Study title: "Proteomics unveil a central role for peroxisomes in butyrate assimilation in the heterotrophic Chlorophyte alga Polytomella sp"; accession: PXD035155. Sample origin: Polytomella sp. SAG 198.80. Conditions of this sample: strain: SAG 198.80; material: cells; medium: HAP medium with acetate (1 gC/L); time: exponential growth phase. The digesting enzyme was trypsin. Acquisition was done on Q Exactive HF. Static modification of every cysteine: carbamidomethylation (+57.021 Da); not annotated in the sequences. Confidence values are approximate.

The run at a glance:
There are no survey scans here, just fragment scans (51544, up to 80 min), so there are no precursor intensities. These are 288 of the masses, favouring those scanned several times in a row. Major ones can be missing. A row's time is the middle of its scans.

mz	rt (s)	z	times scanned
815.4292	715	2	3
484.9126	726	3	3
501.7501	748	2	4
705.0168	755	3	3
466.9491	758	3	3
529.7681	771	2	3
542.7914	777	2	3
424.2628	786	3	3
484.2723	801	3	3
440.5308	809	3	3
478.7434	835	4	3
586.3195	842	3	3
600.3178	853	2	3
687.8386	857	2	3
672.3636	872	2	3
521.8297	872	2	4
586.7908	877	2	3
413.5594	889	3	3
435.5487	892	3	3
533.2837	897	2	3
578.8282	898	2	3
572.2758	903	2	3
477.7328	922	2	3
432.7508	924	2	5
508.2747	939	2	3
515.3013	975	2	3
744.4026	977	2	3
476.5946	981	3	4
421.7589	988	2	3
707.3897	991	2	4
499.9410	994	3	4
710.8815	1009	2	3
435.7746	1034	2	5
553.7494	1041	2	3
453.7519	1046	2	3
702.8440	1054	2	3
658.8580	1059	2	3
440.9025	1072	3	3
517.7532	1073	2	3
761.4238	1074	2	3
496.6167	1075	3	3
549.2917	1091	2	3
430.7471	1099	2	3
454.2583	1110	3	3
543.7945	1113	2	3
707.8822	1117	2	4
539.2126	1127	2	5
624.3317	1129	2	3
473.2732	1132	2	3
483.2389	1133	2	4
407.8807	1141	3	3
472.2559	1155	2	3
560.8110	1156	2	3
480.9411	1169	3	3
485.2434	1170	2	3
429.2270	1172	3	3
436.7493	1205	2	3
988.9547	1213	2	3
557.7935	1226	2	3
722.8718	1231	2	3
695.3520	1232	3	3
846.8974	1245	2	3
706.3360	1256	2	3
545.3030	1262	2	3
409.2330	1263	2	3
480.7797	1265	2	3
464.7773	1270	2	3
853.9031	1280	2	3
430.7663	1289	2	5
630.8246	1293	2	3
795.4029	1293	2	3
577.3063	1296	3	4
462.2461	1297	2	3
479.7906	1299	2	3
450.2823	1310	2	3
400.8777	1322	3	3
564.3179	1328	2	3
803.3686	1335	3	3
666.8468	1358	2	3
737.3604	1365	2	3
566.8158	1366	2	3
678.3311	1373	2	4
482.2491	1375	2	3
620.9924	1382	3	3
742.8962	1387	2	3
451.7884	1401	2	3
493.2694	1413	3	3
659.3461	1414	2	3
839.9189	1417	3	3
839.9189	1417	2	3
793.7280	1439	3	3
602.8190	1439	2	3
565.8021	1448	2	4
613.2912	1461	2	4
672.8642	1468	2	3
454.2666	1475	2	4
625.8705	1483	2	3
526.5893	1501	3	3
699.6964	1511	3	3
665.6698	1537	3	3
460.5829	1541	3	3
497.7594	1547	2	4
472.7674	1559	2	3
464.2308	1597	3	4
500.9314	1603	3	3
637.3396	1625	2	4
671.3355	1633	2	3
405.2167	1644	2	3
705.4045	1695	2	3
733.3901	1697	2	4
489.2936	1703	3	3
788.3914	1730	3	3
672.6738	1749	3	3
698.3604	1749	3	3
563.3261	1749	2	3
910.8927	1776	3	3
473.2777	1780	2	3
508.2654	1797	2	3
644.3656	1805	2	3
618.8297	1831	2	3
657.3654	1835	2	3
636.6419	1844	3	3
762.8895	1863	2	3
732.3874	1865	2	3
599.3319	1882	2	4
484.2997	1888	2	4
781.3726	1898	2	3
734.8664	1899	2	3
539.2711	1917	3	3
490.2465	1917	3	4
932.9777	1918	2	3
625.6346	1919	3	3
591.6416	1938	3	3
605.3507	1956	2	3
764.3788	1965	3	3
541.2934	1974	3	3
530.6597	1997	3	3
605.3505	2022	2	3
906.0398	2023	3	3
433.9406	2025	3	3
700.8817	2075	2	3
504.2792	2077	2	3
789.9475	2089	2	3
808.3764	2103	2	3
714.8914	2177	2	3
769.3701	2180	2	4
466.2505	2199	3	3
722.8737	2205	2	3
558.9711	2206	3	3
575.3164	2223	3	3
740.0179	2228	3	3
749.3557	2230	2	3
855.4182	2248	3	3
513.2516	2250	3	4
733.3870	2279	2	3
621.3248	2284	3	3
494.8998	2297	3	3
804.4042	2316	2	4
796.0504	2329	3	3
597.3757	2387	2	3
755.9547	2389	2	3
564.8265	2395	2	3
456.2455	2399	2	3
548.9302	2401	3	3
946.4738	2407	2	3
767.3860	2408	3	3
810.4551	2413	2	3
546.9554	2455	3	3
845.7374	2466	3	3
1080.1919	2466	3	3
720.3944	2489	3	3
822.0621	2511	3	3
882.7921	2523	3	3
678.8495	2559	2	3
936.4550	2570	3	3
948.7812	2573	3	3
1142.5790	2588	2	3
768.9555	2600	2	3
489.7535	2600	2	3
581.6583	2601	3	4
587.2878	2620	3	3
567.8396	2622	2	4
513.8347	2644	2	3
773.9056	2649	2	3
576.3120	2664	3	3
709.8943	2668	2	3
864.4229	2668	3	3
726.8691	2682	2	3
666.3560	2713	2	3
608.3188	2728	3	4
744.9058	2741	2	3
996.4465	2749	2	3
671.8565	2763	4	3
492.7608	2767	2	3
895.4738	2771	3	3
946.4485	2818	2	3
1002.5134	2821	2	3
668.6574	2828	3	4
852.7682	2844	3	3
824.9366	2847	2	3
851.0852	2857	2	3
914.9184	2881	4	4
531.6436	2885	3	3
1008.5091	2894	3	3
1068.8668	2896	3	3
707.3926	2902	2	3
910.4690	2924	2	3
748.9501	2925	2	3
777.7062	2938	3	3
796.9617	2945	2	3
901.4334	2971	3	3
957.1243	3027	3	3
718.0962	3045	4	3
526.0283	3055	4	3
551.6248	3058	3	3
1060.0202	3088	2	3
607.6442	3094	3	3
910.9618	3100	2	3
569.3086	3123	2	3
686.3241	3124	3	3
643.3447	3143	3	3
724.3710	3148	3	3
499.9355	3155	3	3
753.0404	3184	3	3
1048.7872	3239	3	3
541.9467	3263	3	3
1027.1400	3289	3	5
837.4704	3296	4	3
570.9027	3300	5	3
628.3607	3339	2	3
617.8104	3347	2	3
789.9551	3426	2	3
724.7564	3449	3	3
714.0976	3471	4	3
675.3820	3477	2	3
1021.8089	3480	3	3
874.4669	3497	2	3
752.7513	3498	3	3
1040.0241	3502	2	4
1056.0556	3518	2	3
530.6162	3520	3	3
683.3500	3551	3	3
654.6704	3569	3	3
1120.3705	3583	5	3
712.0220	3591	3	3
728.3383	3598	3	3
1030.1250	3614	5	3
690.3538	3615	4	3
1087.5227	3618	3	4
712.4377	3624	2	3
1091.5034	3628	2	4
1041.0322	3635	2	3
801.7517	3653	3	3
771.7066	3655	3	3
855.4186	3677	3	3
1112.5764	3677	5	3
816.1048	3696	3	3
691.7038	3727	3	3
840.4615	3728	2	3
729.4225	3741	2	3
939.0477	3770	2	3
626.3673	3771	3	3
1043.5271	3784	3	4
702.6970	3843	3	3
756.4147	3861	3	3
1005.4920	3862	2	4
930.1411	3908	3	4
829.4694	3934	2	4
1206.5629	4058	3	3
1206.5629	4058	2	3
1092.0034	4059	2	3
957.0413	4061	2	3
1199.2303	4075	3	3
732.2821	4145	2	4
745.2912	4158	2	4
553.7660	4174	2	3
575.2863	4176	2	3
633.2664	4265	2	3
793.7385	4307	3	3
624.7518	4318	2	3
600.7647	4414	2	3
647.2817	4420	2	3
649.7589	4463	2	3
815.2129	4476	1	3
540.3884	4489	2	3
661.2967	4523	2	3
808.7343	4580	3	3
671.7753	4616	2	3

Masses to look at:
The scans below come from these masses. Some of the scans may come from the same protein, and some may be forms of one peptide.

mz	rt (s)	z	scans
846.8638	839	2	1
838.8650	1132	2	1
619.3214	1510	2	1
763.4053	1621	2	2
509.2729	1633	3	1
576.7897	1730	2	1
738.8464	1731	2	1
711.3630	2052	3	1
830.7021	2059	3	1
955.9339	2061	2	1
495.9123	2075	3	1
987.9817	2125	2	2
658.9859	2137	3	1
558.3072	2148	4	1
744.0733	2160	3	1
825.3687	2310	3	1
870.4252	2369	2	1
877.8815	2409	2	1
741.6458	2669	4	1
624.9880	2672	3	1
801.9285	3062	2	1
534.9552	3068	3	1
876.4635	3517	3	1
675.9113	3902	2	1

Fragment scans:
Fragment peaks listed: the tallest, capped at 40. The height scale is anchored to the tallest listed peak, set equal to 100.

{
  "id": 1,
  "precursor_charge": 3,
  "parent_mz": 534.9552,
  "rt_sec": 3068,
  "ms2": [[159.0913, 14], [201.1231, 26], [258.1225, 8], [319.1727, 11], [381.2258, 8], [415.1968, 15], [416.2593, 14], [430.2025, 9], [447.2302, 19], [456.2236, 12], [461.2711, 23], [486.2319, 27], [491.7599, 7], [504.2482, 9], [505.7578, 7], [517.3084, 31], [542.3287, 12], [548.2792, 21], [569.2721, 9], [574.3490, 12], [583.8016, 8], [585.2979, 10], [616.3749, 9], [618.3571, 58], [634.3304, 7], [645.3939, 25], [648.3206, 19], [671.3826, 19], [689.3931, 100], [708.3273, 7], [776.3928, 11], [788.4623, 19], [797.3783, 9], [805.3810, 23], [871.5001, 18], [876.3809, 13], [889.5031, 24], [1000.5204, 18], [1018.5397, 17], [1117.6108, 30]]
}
Leading candidate: DIWAVETVATTLQR
Assignment confidence: 99%
Peaks accounted for: 159.09 -> imm W; 201.12 -> a2; 258.12 -> WA internal; 415.20 -> b3; 416.26 -> y3; 486.23 -> b4; 517.31 -> y4; 585.30 -> b5; 618.36 -> y5; 671.38 -> y6-H2O; 689.39 -> y6; 788.46 -> y7; 797.38 -> b7-H2O; 871.50 -> y8-H2O; 889.50 -> y8; 1000.52 -> y9-H2O; 1018.54 -> y9; 1117.61 -> y10

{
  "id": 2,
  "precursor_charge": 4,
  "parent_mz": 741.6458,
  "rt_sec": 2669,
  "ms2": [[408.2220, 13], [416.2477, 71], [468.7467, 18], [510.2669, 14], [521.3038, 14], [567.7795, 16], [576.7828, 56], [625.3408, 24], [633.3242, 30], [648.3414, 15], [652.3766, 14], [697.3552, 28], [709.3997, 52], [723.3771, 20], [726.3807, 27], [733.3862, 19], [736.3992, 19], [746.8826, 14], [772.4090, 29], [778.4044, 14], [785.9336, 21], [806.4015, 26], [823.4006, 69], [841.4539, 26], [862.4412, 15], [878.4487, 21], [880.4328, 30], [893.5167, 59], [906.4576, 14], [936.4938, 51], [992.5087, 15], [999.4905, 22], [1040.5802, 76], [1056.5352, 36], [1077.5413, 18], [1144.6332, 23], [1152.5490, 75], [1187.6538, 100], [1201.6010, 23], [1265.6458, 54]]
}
Leading candidate: VKNHASGEITDLQVNGLFFAIGHVPATK
Assignment confidence: 90%
Peaks accounted for: 416.25 -> y4; 468.75 -> b9^2+; 510.27 -> b10-H2O^2+; 567.78 -> b11-H2O^2+; 576.78 -> b11^2+; 633.32 -> b12^2+; 652.38 -> y6; 697.36 -> b13^2+; 709.40 -> y7; 736.40 -> y14^2+; 746.88 -> b14^2+; 785.93 -> y15^2+; 823.40 -> b8; 841.45 -> y16-NH3^2+; 880.43 -> b17-NH3^2+; 893.52 -> y9; 936.49 -> b9; 1040.58 -> y10; 1152.55 -> b11; 1187.65 -> y11; 1265.65 -> b12

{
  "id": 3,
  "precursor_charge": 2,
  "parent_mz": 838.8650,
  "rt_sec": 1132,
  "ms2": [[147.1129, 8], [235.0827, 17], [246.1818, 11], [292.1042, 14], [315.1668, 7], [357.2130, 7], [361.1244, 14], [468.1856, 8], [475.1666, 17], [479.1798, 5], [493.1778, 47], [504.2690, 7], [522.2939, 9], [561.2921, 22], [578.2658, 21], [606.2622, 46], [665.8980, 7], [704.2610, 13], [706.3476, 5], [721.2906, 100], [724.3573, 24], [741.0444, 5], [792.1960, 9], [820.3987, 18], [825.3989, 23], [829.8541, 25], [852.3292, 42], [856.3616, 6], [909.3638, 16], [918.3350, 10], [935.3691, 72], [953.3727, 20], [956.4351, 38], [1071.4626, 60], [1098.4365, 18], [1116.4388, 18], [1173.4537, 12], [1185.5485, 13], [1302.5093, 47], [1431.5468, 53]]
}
Leading candidate: HN[Ammonia-loss]GSNLDMTYGEEVK
Assignment confidence: 70%
Not ruled out: other (confidence 30%)
Peaks accounted for: 147.11 -> y1; 235.08 -> b2; 246.18 -> y2; 292.10 -> b3; 315.17 -> SNL internal; 357.21 -> y3-H2O; 361.12 -> b4-H2O; 468.19 -> b9-H2O^2+; 475.17 -> b5-H2O; 479.18 -> YGEE internal; 493.18 -> b5; 504.27 -> y4; 561.29 -> y5; 578.27 -> a6; 606.26 -> b6; 704.26 -> b7-NH3; 706.35 -> y6-H2O; 721.29 -> b7; 724.36 -> y6; 825.40 -> y7; 829.85 -> prec-H2O^2+; 852.33 -> b8; 935.37 -> b9-H2O; 953.37 -> b9; 956.44 -> y8; 1071.46 -> y9; 1098.44 -> b10-H2O; 1116.44 -> b10; 1173.45 -> b11; 1302.51 -> b12; 1431.55 -> b13

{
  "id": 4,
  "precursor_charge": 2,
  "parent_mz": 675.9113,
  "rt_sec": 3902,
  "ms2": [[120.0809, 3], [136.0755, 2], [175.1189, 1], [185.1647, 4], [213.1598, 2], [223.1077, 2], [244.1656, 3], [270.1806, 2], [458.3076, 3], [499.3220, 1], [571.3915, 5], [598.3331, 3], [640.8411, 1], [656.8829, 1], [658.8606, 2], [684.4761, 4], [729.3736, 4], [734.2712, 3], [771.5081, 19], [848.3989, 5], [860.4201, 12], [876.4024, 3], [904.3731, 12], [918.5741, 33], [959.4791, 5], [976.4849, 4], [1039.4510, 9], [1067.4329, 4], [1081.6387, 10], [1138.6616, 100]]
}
Leading candidate: LVGYFSLLGLLR
Assignment confidence: 99%
Peaks accounted for: 120.08 -> imm F; 136.08 -> imm Y; 175.12 -> y1; 185.16 -> a2; 213.16 -> b2; 270.18 -> b3; 458.31 -> y4; 571.39 -> y5; 684.48 -> y6; 771.51 -> y7; 918.57 -> y8; 1081.64 -> y9; 1138.66 -> y10

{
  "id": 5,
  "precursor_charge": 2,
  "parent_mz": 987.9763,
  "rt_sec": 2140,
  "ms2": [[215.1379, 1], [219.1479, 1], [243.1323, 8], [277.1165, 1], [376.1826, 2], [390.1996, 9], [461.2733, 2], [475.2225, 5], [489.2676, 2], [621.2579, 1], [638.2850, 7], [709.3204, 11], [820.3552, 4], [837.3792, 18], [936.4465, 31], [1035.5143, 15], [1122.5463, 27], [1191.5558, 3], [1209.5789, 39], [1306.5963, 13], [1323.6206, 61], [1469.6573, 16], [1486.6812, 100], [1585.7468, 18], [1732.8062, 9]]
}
Leading candidate: IEFVYNSSVVQAYGNER
Assignment confidence: 99%
Peaks accounted for: 215.14 -> a2; 243.13 -> b2; 277.12 -> EF internal; 376.18 -> EFV internal; 390.20 -> b3; 461.27 -> a4; 475.22 -> y4; 489.27 -> b4; 621.26 -> y5-NH3; 638.29 -> y5; 709.32 -> y6; 820.36 -> y7-NH3; 837.38 -> y7; 936.45 -> y8; 1035.51 -> y9; 1122.55 -> y10; 1209.58 -> y11; 1306.60 -> y12-NH3; 1323.62 -> y12; 1469.66 -> y13-NH3; 1486.68 -> y13; 1585.75 -> y14; 1732.81 -> y15

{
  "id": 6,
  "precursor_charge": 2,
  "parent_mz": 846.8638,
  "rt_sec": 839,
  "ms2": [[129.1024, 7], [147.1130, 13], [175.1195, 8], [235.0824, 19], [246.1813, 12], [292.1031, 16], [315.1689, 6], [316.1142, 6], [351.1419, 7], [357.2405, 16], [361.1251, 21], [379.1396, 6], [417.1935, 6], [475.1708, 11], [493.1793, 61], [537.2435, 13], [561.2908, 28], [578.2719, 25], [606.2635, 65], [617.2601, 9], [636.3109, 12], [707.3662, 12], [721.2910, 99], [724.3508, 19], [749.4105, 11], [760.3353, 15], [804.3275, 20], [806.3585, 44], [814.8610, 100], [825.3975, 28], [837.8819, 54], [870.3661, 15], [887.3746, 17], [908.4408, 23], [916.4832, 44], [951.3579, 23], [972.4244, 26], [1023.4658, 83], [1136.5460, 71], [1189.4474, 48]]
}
Leading candidate: HN[Ammonia-loss]GSNLDM[Oxidation]TYGEEVK
Assignment confidence: 70%
Not ruled out: other (confidence 30%)
Peaks accounted for: 129.10 -> y1-H2O; 147.11 -> y1; 235.08 -> b2; 246.18 -> y2; 292.10 -> b3; 315.17 -> SNL internal; 316.11 -> GEE internal; 351.14 -> a4; 361.13 -> b4-H2O; 379.14 -> b4; 475.17 -> b5-H2O; 493.18 -> b5; 561.29 -> y5; 578.27 -> a6; 606.26 -> b6; 721.29 -> b7; 724.35 -> y6; 804.33 -> b8-CH4SO; 814.86 -> prec-CH4SO^2+; 825.40 -> y7; 908.44 -> y8-CH4SO; 951.36 -> b9-H2O; 1023.47 -> y9-CH4SO; 1136.55 -> y10-CH4SO; 1189.45 -> b11

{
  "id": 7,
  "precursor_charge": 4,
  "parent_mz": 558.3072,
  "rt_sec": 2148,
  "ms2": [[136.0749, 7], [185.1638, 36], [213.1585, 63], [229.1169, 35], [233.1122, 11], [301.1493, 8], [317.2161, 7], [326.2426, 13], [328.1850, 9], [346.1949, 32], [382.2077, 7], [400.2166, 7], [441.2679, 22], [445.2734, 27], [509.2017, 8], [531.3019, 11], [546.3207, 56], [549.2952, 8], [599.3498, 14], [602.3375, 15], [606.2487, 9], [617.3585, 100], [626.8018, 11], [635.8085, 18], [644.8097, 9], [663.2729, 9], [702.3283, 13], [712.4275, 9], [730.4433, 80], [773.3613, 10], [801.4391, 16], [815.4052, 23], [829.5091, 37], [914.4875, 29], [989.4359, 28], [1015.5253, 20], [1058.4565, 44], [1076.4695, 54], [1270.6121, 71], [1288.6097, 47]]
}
Leading candidate: VLTDEKEVTADSIVIATGAVAK
Assignment confidence: 99%
Peaks accounted for: 185.16 -> a2; 213.16 -> b2; 229.12 -> EV internal; 301.15 -> ATGA internal; 317.22 -> y3; 326.24 -> IVI internal; 445.27 -> y5; 546.32 -> y6; 599.35 -> y7-H2O; 617.36 -> y7; 635.81 -> b12-H2O^2+; 644.81 -> b12^2+; 712.43 -> y8-H2O; 730.44 -> y8; 815.41 -> b7; 829.51 -> y9; 1015.53 -> b9; 1270.61 -> b12-H2O; 1288.61 -> b12

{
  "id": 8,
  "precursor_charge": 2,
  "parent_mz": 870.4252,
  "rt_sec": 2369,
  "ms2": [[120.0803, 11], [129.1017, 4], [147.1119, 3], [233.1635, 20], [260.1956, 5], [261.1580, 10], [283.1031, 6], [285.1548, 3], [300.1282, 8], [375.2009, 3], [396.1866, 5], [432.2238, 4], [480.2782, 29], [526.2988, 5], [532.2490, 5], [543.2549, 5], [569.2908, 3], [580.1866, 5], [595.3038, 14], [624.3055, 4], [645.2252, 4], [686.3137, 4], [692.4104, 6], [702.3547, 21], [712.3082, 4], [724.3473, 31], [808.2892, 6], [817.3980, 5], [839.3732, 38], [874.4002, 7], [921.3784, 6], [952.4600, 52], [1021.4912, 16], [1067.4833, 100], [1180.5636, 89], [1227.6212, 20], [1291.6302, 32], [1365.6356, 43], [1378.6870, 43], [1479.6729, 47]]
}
Leading candidate: FLNGQLDLDEDGYIK
Assignment confidence: 99%
Peaks accounted for: 120.08 -> imm F; 129.10 -> y1-H2O; 147.11 -> y1; 233.16 -> a2; 260.20 -> y2; 261.16 -> b2; 285.15 -> LNG internal; 300.13 -> NGQ internal; 375.20 -> b3; 432.22 -> b4; 480.28 -> y4; 543.25 -> b5-NH3; 595.30 -> y5; 724.35 -> y6; 839.37 -> y7; 952.46 -> y8; 1067.48 -> y9; 1180.56 -> y10; 1365.64 -> y12

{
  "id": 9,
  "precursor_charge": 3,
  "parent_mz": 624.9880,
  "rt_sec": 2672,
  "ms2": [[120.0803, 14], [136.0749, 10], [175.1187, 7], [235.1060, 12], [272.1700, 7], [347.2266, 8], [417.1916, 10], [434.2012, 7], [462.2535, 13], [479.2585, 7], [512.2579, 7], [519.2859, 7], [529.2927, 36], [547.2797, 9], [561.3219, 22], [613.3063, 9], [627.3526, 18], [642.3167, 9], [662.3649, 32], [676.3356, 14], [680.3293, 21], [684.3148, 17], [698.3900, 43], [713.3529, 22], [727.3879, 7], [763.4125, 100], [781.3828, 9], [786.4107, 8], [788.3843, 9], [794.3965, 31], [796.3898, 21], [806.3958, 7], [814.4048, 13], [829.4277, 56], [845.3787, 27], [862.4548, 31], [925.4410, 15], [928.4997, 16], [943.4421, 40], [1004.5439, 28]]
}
Leading candidate: FGTQIFSETVTTVDLSK
Assignment confidence: 99%
Peaks accounted for: 120.08 -> imm F; 347.23 -> y3; 434.20 -> b4; 462.25 -> y4; 519.29 -> a5; 547.28 -> b5; 561.32 -> y5; 662.36 -> y6; 676.34 -> b6-H2O; 763.41 -> y7; 781.38 -> b7

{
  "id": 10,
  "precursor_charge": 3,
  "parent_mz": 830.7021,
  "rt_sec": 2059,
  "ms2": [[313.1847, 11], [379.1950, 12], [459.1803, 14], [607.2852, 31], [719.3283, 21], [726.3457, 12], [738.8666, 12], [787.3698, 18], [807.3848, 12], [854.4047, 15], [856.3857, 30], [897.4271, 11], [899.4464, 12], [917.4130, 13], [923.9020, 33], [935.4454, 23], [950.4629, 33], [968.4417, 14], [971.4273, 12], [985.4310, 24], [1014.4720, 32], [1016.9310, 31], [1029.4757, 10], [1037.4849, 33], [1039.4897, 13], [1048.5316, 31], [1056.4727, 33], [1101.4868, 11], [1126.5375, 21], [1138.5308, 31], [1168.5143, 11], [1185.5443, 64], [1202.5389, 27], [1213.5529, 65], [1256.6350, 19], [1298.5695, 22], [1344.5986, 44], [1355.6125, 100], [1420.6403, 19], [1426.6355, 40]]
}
Leading candidate: QAITAAGSGCM[Oxidation]AGLEAEHFISSHE
Assignment confidence: 90%
Peaks accounted for: 313.18 -> b3; 459.18 -> y4; 719.33 -> y6; 856.39 -> y7; 917.41 -> b10; 985.43 -> y8; 1056.47 -> y9; 1298.57 -> y11; 1355.61 -> y12; 1426.64 -> y13

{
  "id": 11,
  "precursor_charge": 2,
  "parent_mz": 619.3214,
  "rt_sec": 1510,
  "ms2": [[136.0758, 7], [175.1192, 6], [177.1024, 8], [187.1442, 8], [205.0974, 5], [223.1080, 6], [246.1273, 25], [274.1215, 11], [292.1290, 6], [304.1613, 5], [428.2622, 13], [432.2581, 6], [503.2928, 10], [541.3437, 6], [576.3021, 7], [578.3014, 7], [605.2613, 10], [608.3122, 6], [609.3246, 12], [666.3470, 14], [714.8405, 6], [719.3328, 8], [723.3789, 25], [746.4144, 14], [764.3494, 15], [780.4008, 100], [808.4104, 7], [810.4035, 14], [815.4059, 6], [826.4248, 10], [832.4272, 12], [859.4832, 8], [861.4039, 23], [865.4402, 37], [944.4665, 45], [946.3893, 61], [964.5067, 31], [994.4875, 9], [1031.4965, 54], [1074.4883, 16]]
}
Leading candidate: CLVGDYQAALK
Assignment confidence: 90%
Peaks accounted for: 136.08 -> imm Y; 246.13 -> a2; 274.12 -> b2; 808.41 -> y7; 865.44 -> y8; 964.51 -> y9; 1074.49 -> b10-NH3
Probable co-eluting peptide: GFSYGGYAGLSR (2+), giving 175.12 -> y1; 205.10 -> b2; 292.13 -> b3; 432.26 -> y4; 503.29 -> y5; 723.38 -> y7; 780.40 -> y8

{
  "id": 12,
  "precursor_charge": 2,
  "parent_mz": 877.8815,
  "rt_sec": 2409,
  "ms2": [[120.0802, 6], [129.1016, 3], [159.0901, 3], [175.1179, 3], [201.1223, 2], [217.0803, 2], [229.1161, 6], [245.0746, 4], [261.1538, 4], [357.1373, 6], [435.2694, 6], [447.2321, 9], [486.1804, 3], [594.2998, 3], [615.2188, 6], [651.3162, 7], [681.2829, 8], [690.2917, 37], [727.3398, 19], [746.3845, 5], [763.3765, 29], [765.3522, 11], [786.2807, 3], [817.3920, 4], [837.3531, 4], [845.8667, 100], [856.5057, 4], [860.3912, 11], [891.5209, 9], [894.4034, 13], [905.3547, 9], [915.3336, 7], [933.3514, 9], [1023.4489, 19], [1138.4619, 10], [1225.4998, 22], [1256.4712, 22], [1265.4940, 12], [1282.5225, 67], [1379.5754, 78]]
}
Leading candidate: LDFPGSDEENGFWNK
Assignment confidence: 99%
Peaks accounted for: 120.08 -> imm F; 129.10 -> y1-H2O; 159.09 -> imm W; 201.12 -> a2; 217.08 -> DE-CO internal; 229.12 -> b2; 245.07 -> DE internal; 261.15 -> y2; 357.14 -> PGSD internal; 447.23 -> y3; 486.18 -> PGSDE internal; 594.30 -> y4; 615.22 -> PGSDEE internal; 651.32 -> y5; 681.28 -> y12-H2O^2+; 690.29 -> y12^2+; 894.40 -> y7; 1023.45 -> y8; 1138.46 -> y9; 1225.50 -> y10; 1265.49 -> y11-NH3; 1282.52 -> y11; 1379.58 -> y12

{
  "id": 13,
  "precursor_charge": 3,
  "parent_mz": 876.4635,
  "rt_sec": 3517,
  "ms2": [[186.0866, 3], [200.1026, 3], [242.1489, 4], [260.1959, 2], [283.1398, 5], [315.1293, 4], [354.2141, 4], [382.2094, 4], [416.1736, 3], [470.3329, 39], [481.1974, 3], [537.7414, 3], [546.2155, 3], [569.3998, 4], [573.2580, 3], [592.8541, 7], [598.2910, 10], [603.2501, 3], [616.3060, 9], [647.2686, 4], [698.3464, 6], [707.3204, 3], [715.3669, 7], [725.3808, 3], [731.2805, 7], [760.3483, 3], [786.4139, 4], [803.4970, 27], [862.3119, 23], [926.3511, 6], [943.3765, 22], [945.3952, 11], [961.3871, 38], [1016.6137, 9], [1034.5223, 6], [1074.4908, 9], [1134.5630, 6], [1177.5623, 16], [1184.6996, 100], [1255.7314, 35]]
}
Leading candidate: NAETGEEMVIAQVAPANVSFVPLLK
Assignment confidence: 99%
Peaks accounted for: 186.09 -> b2; 200.10 -> AQ internal; 260.20 -> y2; 283.14 -> PAN internal; 315.13 -> b3; 382.21 -> PANV internal; 416.17 -> b4; 470.33 -> y4; 569.40 -> y5; 592.85 -> y11^2+; 616.31 -> PANVSF internal; 731.28 -> b7; 803.50 -> y7; 862.31 -> b8; 943.38 -> b9-H2O; 961.39 -> b9; 1016.61 -> y9; 1184.70 -> y11; 1255.73 -> y12

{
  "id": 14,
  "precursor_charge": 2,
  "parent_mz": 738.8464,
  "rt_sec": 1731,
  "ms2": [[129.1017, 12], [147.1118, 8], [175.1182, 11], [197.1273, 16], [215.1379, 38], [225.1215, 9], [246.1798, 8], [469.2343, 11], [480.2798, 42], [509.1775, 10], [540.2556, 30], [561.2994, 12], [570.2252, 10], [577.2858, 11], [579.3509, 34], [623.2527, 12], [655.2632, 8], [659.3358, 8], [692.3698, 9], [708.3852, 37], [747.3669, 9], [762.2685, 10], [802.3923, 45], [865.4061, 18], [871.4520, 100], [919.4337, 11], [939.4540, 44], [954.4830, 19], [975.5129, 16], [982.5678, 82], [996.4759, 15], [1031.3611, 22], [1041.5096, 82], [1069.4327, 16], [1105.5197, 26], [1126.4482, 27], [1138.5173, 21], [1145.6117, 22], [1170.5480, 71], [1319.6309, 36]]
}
Leading candidate: EIESM[Oxidation]YEVSFVK
Assignment confidence: 99%
Peaks accounted for: 129.10 -> y1-H2O; 147.11 -> y1; 215.14 -> a2; 225.12 -> b2-H2O; 246.18 -> y2; 480.28 -> y4; 579.35 -> y5; 708.39 -> y6; 871.45 -> y7; 954.48 -> y8-CH4SO; 1105.52 -> y9

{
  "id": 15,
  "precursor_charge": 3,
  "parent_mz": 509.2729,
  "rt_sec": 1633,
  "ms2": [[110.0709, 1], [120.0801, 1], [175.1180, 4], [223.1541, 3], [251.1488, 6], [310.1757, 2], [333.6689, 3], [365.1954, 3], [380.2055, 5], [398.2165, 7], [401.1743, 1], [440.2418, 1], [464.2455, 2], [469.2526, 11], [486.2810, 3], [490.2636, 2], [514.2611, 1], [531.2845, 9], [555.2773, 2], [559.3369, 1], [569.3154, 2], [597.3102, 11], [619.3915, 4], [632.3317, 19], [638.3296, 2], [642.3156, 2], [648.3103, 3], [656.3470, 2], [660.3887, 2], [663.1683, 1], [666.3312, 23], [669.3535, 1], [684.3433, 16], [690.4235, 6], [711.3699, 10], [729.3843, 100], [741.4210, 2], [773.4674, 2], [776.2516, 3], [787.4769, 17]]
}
Leading candidate: HLFAQSIPTLQDR
Assignment confidence: 99%
Peaks accounted for: 110.07 -> imm H; 120.08 -> imm F; 175.12 -> y1; 223.15 -> a2; 251.15 -> b2; 333.67 -> b6-H2O^2+; 365.20 -> y6^2+; 380.21 -> b3-H2O; 398.22 -> b3; 401.17 -> y3-NH3; 469.25 -> b4; 514.26 -> y4-NH3; 531.28 -> y4; 555.28 -> PTLQD internal; 569.32 -> a5; 597.31 -> b5; 632.33 -> y5; 638.33 -> y11^2+; 656.35 -> a6; 666.33 -> b6-H2O; 684.34 -> b6; 711.37 -> y6-H2O; 729.38 -> y6

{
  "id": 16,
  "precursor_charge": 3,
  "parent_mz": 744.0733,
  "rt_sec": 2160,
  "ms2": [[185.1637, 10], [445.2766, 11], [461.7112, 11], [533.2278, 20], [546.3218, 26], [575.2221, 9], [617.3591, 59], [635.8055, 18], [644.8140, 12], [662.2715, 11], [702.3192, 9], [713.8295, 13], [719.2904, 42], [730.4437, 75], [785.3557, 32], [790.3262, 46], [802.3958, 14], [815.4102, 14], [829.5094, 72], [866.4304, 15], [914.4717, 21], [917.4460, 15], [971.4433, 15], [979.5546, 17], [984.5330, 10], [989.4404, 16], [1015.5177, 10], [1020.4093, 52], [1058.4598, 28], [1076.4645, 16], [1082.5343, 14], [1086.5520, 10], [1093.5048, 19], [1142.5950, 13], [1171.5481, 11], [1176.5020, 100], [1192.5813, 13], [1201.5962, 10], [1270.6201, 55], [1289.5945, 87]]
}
The same neutral mass as scan 7, in a different charge state and at about the same time. The peaks in common include scan 7's b7, b9, b12^2+, y5, y6, y7, y8 and y9.
Leading candidate: VLTDEKEVTADSIVIATGAVAK
Assignment confidence: 99%
Peaks accounted for: 185.16 -> a2; 445.28 -> y5; 546.32 -> y6; 617.36 -> y7; 635.81 -> b12-H2O^2+; 644.81 -> b12^2+; 730.44 -> y8; 815.41 -> b7; 829.51 -> y9; 914.47 -> b8; 1015.52 -> b9; 1086.55 -> b10; 1201.60 -> b11; 1270.62 -> b12-H2O
Probable co-eluting peptide: QWDYPLHLGVTEAGEGEDGR (3+), giving 533.23 -> y5; 662.27 -> y6; 719.29 -> y7; 790.33 -> y8; 1176.50 -> y12; 1289.59 -> y13

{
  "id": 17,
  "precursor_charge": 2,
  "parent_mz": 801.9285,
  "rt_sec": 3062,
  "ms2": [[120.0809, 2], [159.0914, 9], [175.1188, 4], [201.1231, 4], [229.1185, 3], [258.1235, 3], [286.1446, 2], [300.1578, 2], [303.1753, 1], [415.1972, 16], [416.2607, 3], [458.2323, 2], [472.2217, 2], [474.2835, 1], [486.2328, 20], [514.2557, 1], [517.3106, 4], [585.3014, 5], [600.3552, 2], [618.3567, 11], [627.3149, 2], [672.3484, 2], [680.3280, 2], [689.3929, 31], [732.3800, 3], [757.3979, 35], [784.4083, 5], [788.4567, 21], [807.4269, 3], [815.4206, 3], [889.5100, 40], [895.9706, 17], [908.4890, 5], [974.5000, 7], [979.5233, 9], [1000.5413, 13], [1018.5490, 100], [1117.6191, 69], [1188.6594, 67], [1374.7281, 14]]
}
The same neutral mass as scan 1, at another charge and at about the same time. Shared peaks include scan 1's y3, y4, y5, y6, y7, y8, y9 and y10.
Leading candidate: DIWAVETVATTLQR
Assignment confidence: 99%
Peaks accounted for: 159.09 -> imm W; 175.12 -> y1; 201.12 -> a2; 229.12 -> b2; 258.12 -> WA internal; 303.18 -> y2; 415.20 -> b3; 416.26 -> y3; 486.23 -> b4; 517.31 -> y4; 585.30 -> b5; 618.36 -> y5; 689.39 -> y6; 788.46 -> y7; 889.51 -> y8; 1000.54 -> y9-H2O; 1018.55 -> y9; 1117.62 -> y10; 1188.66 -> y11; 1374.73 -> y12

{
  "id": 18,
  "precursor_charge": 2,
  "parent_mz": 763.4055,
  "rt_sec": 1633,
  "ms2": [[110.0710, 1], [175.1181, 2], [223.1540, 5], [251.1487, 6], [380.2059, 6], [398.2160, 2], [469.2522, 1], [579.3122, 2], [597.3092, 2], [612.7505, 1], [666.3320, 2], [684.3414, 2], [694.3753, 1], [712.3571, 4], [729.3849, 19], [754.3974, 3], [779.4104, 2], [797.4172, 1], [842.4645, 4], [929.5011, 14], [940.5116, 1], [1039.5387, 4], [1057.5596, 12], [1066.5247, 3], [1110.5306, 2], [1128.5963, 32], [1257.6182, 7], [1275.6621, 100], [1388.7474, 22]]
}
The same neutral mass as scan 15, at another charge and at about the same time. The peaks in common include that scan's b2, b3, b4, b5, b6, y1 and y6.
Leading candidate: HLFAQSIPTLQDR
Assignment confidence: 99%
Peaks accounted for: 110.07 -> imm H; 175.12 -> y1; 223.15 -> a2; 251.15 -> b2; 380.21 -> b3-H2O; 398.22 -> b3; 469.25 -> b4; 597.31 -> b5; 666.33 -> b6-H2O; 684.34 -> b6; 712.36 -> y6-NH3; 729.38 -> y6; 754.40 -> prec-H2O^2+; 779.41 -> b7-H2O; 797.42 -> b7; 842.46 -> y7; 929.50 -> y8; 1039.54 -> y9-H2O; 1057.56 -> y9; 1128.60 -> y10; 1275.66 -> y11; 1388.75 -> y12

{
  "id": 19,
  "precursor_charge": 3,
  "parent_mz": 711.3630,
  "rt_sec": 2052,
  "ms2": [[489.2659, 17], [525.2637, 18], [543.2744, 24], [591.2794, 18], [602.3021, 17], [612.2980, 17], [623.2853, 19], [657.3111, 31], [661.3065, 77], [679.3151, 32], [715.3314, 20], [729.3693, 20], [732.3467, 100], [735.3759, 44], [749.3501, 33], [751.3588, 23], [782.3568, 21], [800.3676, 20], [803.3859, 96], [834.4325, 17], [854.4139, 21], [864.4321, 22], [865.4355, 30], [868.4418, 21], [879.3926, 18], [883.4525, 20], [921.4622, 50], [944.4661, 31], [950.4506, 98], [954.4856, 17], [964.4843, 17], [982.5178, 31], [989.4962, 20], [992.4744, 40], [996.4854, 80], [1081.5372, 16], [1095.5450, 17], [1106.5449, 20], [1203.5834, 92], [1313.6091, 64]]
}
Leading candidate: TVPGSTVTSVPGVFAAGDVQDK
Assignment confidence: 90%
Peaks accounted for: 489.27 -> y4; 525.26 -> y10^2+; 543.27 -> b6; 602.30 -> y12^2+; 661.31 -> y6; 715.33 -> y7-NH3; 732.35 -> y7; 803.39 -> y8; 950.45 -> y9; 1106.54 -> y11; 1203.58 -> y12

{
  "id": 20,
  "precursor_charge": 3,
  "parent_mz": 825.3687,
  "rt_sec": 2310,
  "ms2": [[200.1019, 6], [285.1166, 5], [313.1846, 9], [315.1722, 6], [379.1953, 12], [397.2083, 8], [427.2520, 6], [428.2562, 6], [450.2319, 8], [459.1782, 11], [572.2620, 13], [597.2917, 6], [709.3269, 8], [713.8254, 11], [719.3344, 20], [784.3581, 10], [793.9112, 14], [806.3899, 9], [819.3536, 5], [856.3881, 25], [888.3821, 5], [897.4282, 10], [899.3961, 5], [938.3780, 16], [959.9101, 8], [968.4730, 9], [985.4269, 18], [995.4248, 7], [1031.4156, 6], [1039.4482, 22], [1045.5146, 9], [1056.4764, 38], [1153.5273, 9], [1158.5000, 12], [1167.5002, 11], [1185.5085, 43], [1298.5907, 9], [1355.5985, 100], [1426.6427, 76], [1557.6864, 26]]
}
Compared with scan 10, the neutral mass is about 16.00 Da lighter. The peaks in common include that scan's y4, y6, y7, y8, y9, y11, y12 and y13.
Leading candidate: QAITAAGSGCMAGLEAEHFISSHE
Assignment confidence: 99%
Peaks accounted for: 200.10 -> b2; 285.12 -> y2; 313.18 -> b3; 397.21 -> b4-NH3; 459.18 -> y4; 572.26 -> y5; 713.83 -> y13^2+; 719.33 -> y6; 819.35 -> prec-H2O^3+; 856.39 -> y7; 899.40 -> b10-H2O; 959.91 -> y18^2+; 985.43 -> y8; 995.42 -> y19^2+; 1031.42 -> b11-NH3; 1056.48 -> y9; 1158.50 -> b13-H2O; 1167.50 -> y10-H2O; 1185.51 -> y10; 1298.59 -> y11; 1355.60 -> y12; 1426.64 -> y13; 1557.69 -> y14

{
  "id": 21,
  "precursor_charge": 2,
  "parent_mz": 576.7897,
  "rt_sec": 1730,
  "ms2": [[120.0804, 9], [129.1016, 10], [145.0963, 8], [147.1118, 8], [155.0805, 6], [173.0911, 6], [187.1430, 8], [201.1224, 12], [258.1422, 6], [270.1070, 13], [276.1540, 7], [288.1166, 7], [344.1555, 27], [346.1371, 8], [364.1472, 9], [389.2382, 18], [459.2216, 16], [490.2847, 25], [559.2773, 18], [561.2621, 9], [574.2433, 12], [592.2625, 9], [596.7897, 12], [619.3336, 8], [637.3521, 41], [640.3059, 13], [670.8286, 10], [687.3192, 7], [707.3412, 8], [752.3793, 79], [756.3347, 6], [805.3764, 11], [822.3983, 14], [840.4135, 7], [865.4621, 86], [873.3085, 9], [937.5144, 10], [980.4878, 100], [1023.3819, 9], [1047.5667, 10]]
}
Leading candidate: ATDLDFTLEK
Assignment confidence: 99%
Peaks accounted for: 120.08 -> imm F; 129.10 -> y1-H2O; 145.10 -> a2; 147.11 -> y1; 155.08 -> b2-H2O; 173.09 -> b2; 258.14 -> y2-H2O; 270.11 -> b3-H2O; 276.15 -> y2; 288.12 -> b3; 346.14 -> DFT-H2O internal; 364.15 -> DFT internal; 389.24 -> y3; 490.28 -> y4; 637.35 -> y5; 752.38 -> y6; 865.46 -> y7; 980.49 -> y8

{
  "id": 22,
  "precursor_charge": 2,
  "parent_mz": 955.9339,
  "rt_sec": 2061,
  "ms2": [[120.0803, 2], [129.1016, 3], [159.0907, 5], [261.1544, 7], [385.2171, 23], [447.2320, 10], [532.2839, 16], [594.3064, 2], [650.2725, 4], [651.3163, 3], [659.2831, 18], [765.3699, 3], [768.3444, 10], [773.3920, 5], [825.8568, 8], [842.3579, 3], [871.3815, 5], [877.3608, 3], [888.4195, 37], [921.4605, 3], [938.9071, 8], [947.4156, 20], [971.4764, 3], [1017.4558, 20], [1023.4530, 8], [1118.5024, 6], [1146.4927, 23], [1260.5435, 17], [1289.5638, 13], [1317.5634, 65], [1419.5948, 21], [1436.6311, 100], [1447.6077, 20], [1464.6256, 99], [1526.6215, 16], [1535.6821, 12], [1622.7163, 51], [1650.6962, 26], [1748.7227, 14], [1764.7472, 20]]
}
Compared with scan 12, this peptide measures about 156.10 Da heavier. Shared peaks include that scan's y2, y3, y4, y5 and y8. Shifted by that mass: scan 12's b2 to 385.22 (b3 here).
Leading candidate: RLDFPGSDEENGFWNK
Assignment confidence: 99%
Peaks accounted for: 120.08 -> imm F; 129.10 -> y1-H2O; 159.09 -> imm W; 261.15 -> y2; 385.22 -> b3; 447.23 -> y3; 532.28 -> b4; 594.31 -> y4; 650.27 -> b12-H2O^2+; 651.32 -> y5; 659.28 -> b12^2+; 765.37 -> y6; 773.39 -> b7; 825.86 -> b14^2+; 871.38 -> b8-NH3; 888.42 -> b8; 947.42 -> prec-NH3^2+; 1017.46 -> b9; 1023.45 -> y8; 1118.50 -> a10; 1146.49 -> b10; 1260.54 -> b11; 1289.56 -> a12; 1317.56 -> b12; 1436.63 -> a13; 1447.61 -> b13-NH3; 1464.63 -> b13; 1622.72 -> a14; 1650.70 -> b14; 1764.75 -> b15

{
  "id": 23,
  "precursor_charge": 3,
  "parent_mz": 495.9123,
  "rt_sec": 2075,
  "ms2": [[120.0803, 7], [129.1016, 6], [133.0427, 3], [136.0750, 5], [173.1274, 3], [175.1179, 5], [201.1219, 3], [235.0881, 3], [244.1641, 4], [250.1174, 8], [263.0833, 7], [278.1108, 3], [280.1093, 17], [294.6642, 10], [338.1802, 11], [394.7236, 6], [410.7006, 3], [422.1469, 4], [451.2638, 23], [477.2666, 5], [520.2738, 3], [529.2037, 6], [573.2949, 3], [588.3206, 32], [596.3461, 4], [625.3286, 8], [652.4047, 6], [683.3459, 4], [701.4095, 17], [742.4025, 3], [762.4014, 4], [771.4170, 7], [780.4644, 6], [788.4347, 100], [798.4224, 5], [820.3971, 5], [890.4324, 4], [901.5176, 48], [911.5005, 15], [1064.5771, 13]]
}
Leading candidate: CFNYISLHIYR
Assignment confidence: 99%
Peaks accounted for: 120.08 -> imm F; 133.04 -> a1; 136.08 -> imm Y; 173.13 -> IS-CO internal; 175.12 -> y1; 201.12 -> IS internal; 250.12 -> NY-CO internal; 278.11 -> NY internal; 280.11 -> a2; 294.66 -> y4^2+; 338.18 -> y2; 394.72 -> y6^2+; 422.15 -> b3; 451.26 -> y3; 477.27 -> YISL internal; 588.32 -> y4; 701.41 -> y5; 771.42 -> y6-NH3; 788.43 -> y6; 901.52 -> y7; 1064.58 -> y8

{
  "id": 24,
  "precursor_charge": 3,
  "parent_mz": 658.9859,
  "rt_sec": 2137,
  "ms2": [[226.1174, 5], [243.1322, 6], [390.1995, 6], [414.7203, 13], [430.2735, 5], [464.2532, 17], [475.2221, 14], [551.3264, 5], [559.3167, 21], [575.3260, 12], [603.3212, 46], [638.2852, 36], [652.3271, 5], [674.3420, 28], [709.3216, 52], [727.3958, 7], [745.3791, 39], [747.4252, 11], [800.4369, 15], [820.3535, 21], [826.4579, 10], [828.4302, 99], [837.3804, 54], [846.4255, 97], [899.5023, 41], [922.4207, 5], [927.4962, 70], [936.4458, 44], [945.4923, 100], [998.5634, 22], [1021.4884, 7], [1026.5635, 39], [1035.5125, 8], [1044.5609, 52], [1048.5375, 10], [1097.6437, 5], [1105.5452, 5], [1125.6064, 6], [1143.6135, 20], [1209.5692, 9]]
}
Same neutral mass as scan 5, in a different charge state and at about the same time. The peaks in common include scan 5's b3, y4, y5, y6, y7, y8, y9 and y11.
Leading candidate: IEFVYNSSVVQAYGNER
Assignment confidence: 99%
Peaks accounted for: 243.13 -> b2; 390.20 -> b3; 475.22 -> y4; 638.29 -> y5; 652.33 -> b5; 709.32 -> y6; 820.35 -> y7-NH3; 837.38 -> y7; 922.42 -> b8-H2O; 936.45 -> y8; 1021.49 -> b9-H2O; 1035.51 -> y9; 1209.57 -> y11

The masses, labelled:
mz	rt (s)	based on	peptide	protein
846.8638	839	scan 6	HN[Ammonia-loss]GSNLDM[Oxidation]TYGEEVK (uncertain)	Eukaryotic translation initiation factor 3 subunit L (A0A7S0Y9T6), if the peptide is right
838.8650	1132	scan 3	HN[Ammonia-loss]GSNLDMTYGEEVK (uncertain)	Eukaryotic translation initiation factor 3 subunit L (A0A7S0Y9T6), if the peptide is right
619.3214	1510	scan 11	CLVGDYQAALK	Eukaryotic translation initiation factor 3 subunit L (A0A7S0Y9T6)
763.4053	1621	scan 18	HLFAQSIPTLQDR	Eukaryotic translation initiation factor 3 subunit L (A0A7S0Y9T6)
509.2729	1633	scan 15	HLFAQSIPTLQDR	Eukaryotic translation initiation factor 3 subunit L (A0A7S0Y9T6)
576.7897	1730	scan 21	ATDLDFTLEK	Eukaryotic translation initiation factor 3 subunit L (A0A7S0Y9T6)
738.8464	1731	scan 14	EIESM[Oxidation]YEVSFVK	Eukaryotic translation initiation factor 3 subunit L (A0A7S0Y9T6)
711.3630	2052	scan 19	TVPGSTVTSVPGVFAAGDVQDK	Thioredoxin reductase (A0A7S0V3V0)
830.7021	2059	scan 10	QAITAAGSGCM[Oxidation]AGLEAEHFISSHE	Thioredoxin reductase (A0A7S0V3V0)
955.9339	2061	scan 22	RLDFPGSDEENGFWNK	Thioredoxin reductase (A0A7S0V3V0)
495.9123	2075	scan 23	CFNYISLHIYR	Eukaryotic translation initiation factor 3 subunit L (A0A7S0Y9T6)
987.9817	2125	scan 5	IEFVYNSSVVQAYGNER	Thioredoxin reductase (A0A7S0V3V0)
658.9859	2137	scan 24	IEFVYNSSVVQAYGNER	Thioredoxin reductase (A0A7S0V3V0)
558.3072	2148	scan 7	VLTDEKEVTADSIVIATGAVAK	Thioredoxin reductase (A0A7S0V3V0)
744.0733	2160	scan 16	VLTDEKEVTADSIVIATGAVAK	Thioredoxin reductase (A0A7S0V3V0)
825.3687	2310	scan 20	QAITAAGSGCMAGLEAEHFISSHE	Thioredoxin reductase (A0A7S0V3V0)
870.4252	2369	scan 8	FLNGQLDLDEDGYIK	Thioredoxin reductase (A0A7S0V3V0)
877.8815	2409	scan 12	LDFPGSDEENGFWNK	Thioredoxin reductase (A0A7S0V3V0)
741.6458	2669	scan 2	VKNHASGEITDLQVNGLFFAIGHVPATK	Thioredoxin reductase (A0A7S0V3V0)
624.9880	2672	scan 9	FGTQIFSETVTTVDLSK	Thioredoxin reductase (A0A7S0V3V0)
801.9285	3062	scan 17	DIWAVETVATTLQR	Eukaryotic translation initiation factor 3 subunit L (A0A7S0Y9T6)
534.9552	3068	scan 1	DIWAVETVATTLQR	Eukaryotic translation initiation factor 3 subunit L (A0A7S0Y9T6)
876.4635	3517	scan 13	NAETGEEMVIAQVAPANVSFVPLLK	Eukaryotic translation initiation factor 3 subunit L (A0A7S0Y9T6)
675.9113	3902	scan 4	LVGYFSLLGLLR	Eukaryotic translation initiation factor 3 subunit L (A0A7S0Y9T6)

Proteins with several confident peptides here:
- Scans 1, 4, 11, 13, 14, 15, 17, 18, 21 and 23: 8 peptides of Eukaryotic translation initiation factor 3 subunit L (PPAR00522_LOCUS1055, A0A7S0Y9T6, Polytomella parva). These scans cover residues 36-47, 85-97, 162-175, 210-221, 224-234, 279-289 and 465-499 of its 519 residues. Scans 3 and 6 may belong here too.
- Scans 2, 5, 7, 8, 9, 10, 12, 16, 19, 20, 22 and 24: 9 peptides of Thioredoxin reductase (PPAR00522_LOCUS14287, A0A7S0V3V0, Polytomella parva). These scans cover residues 81-97, 102-139, 207-223, 231-295 and 299-322 of its 322 residues.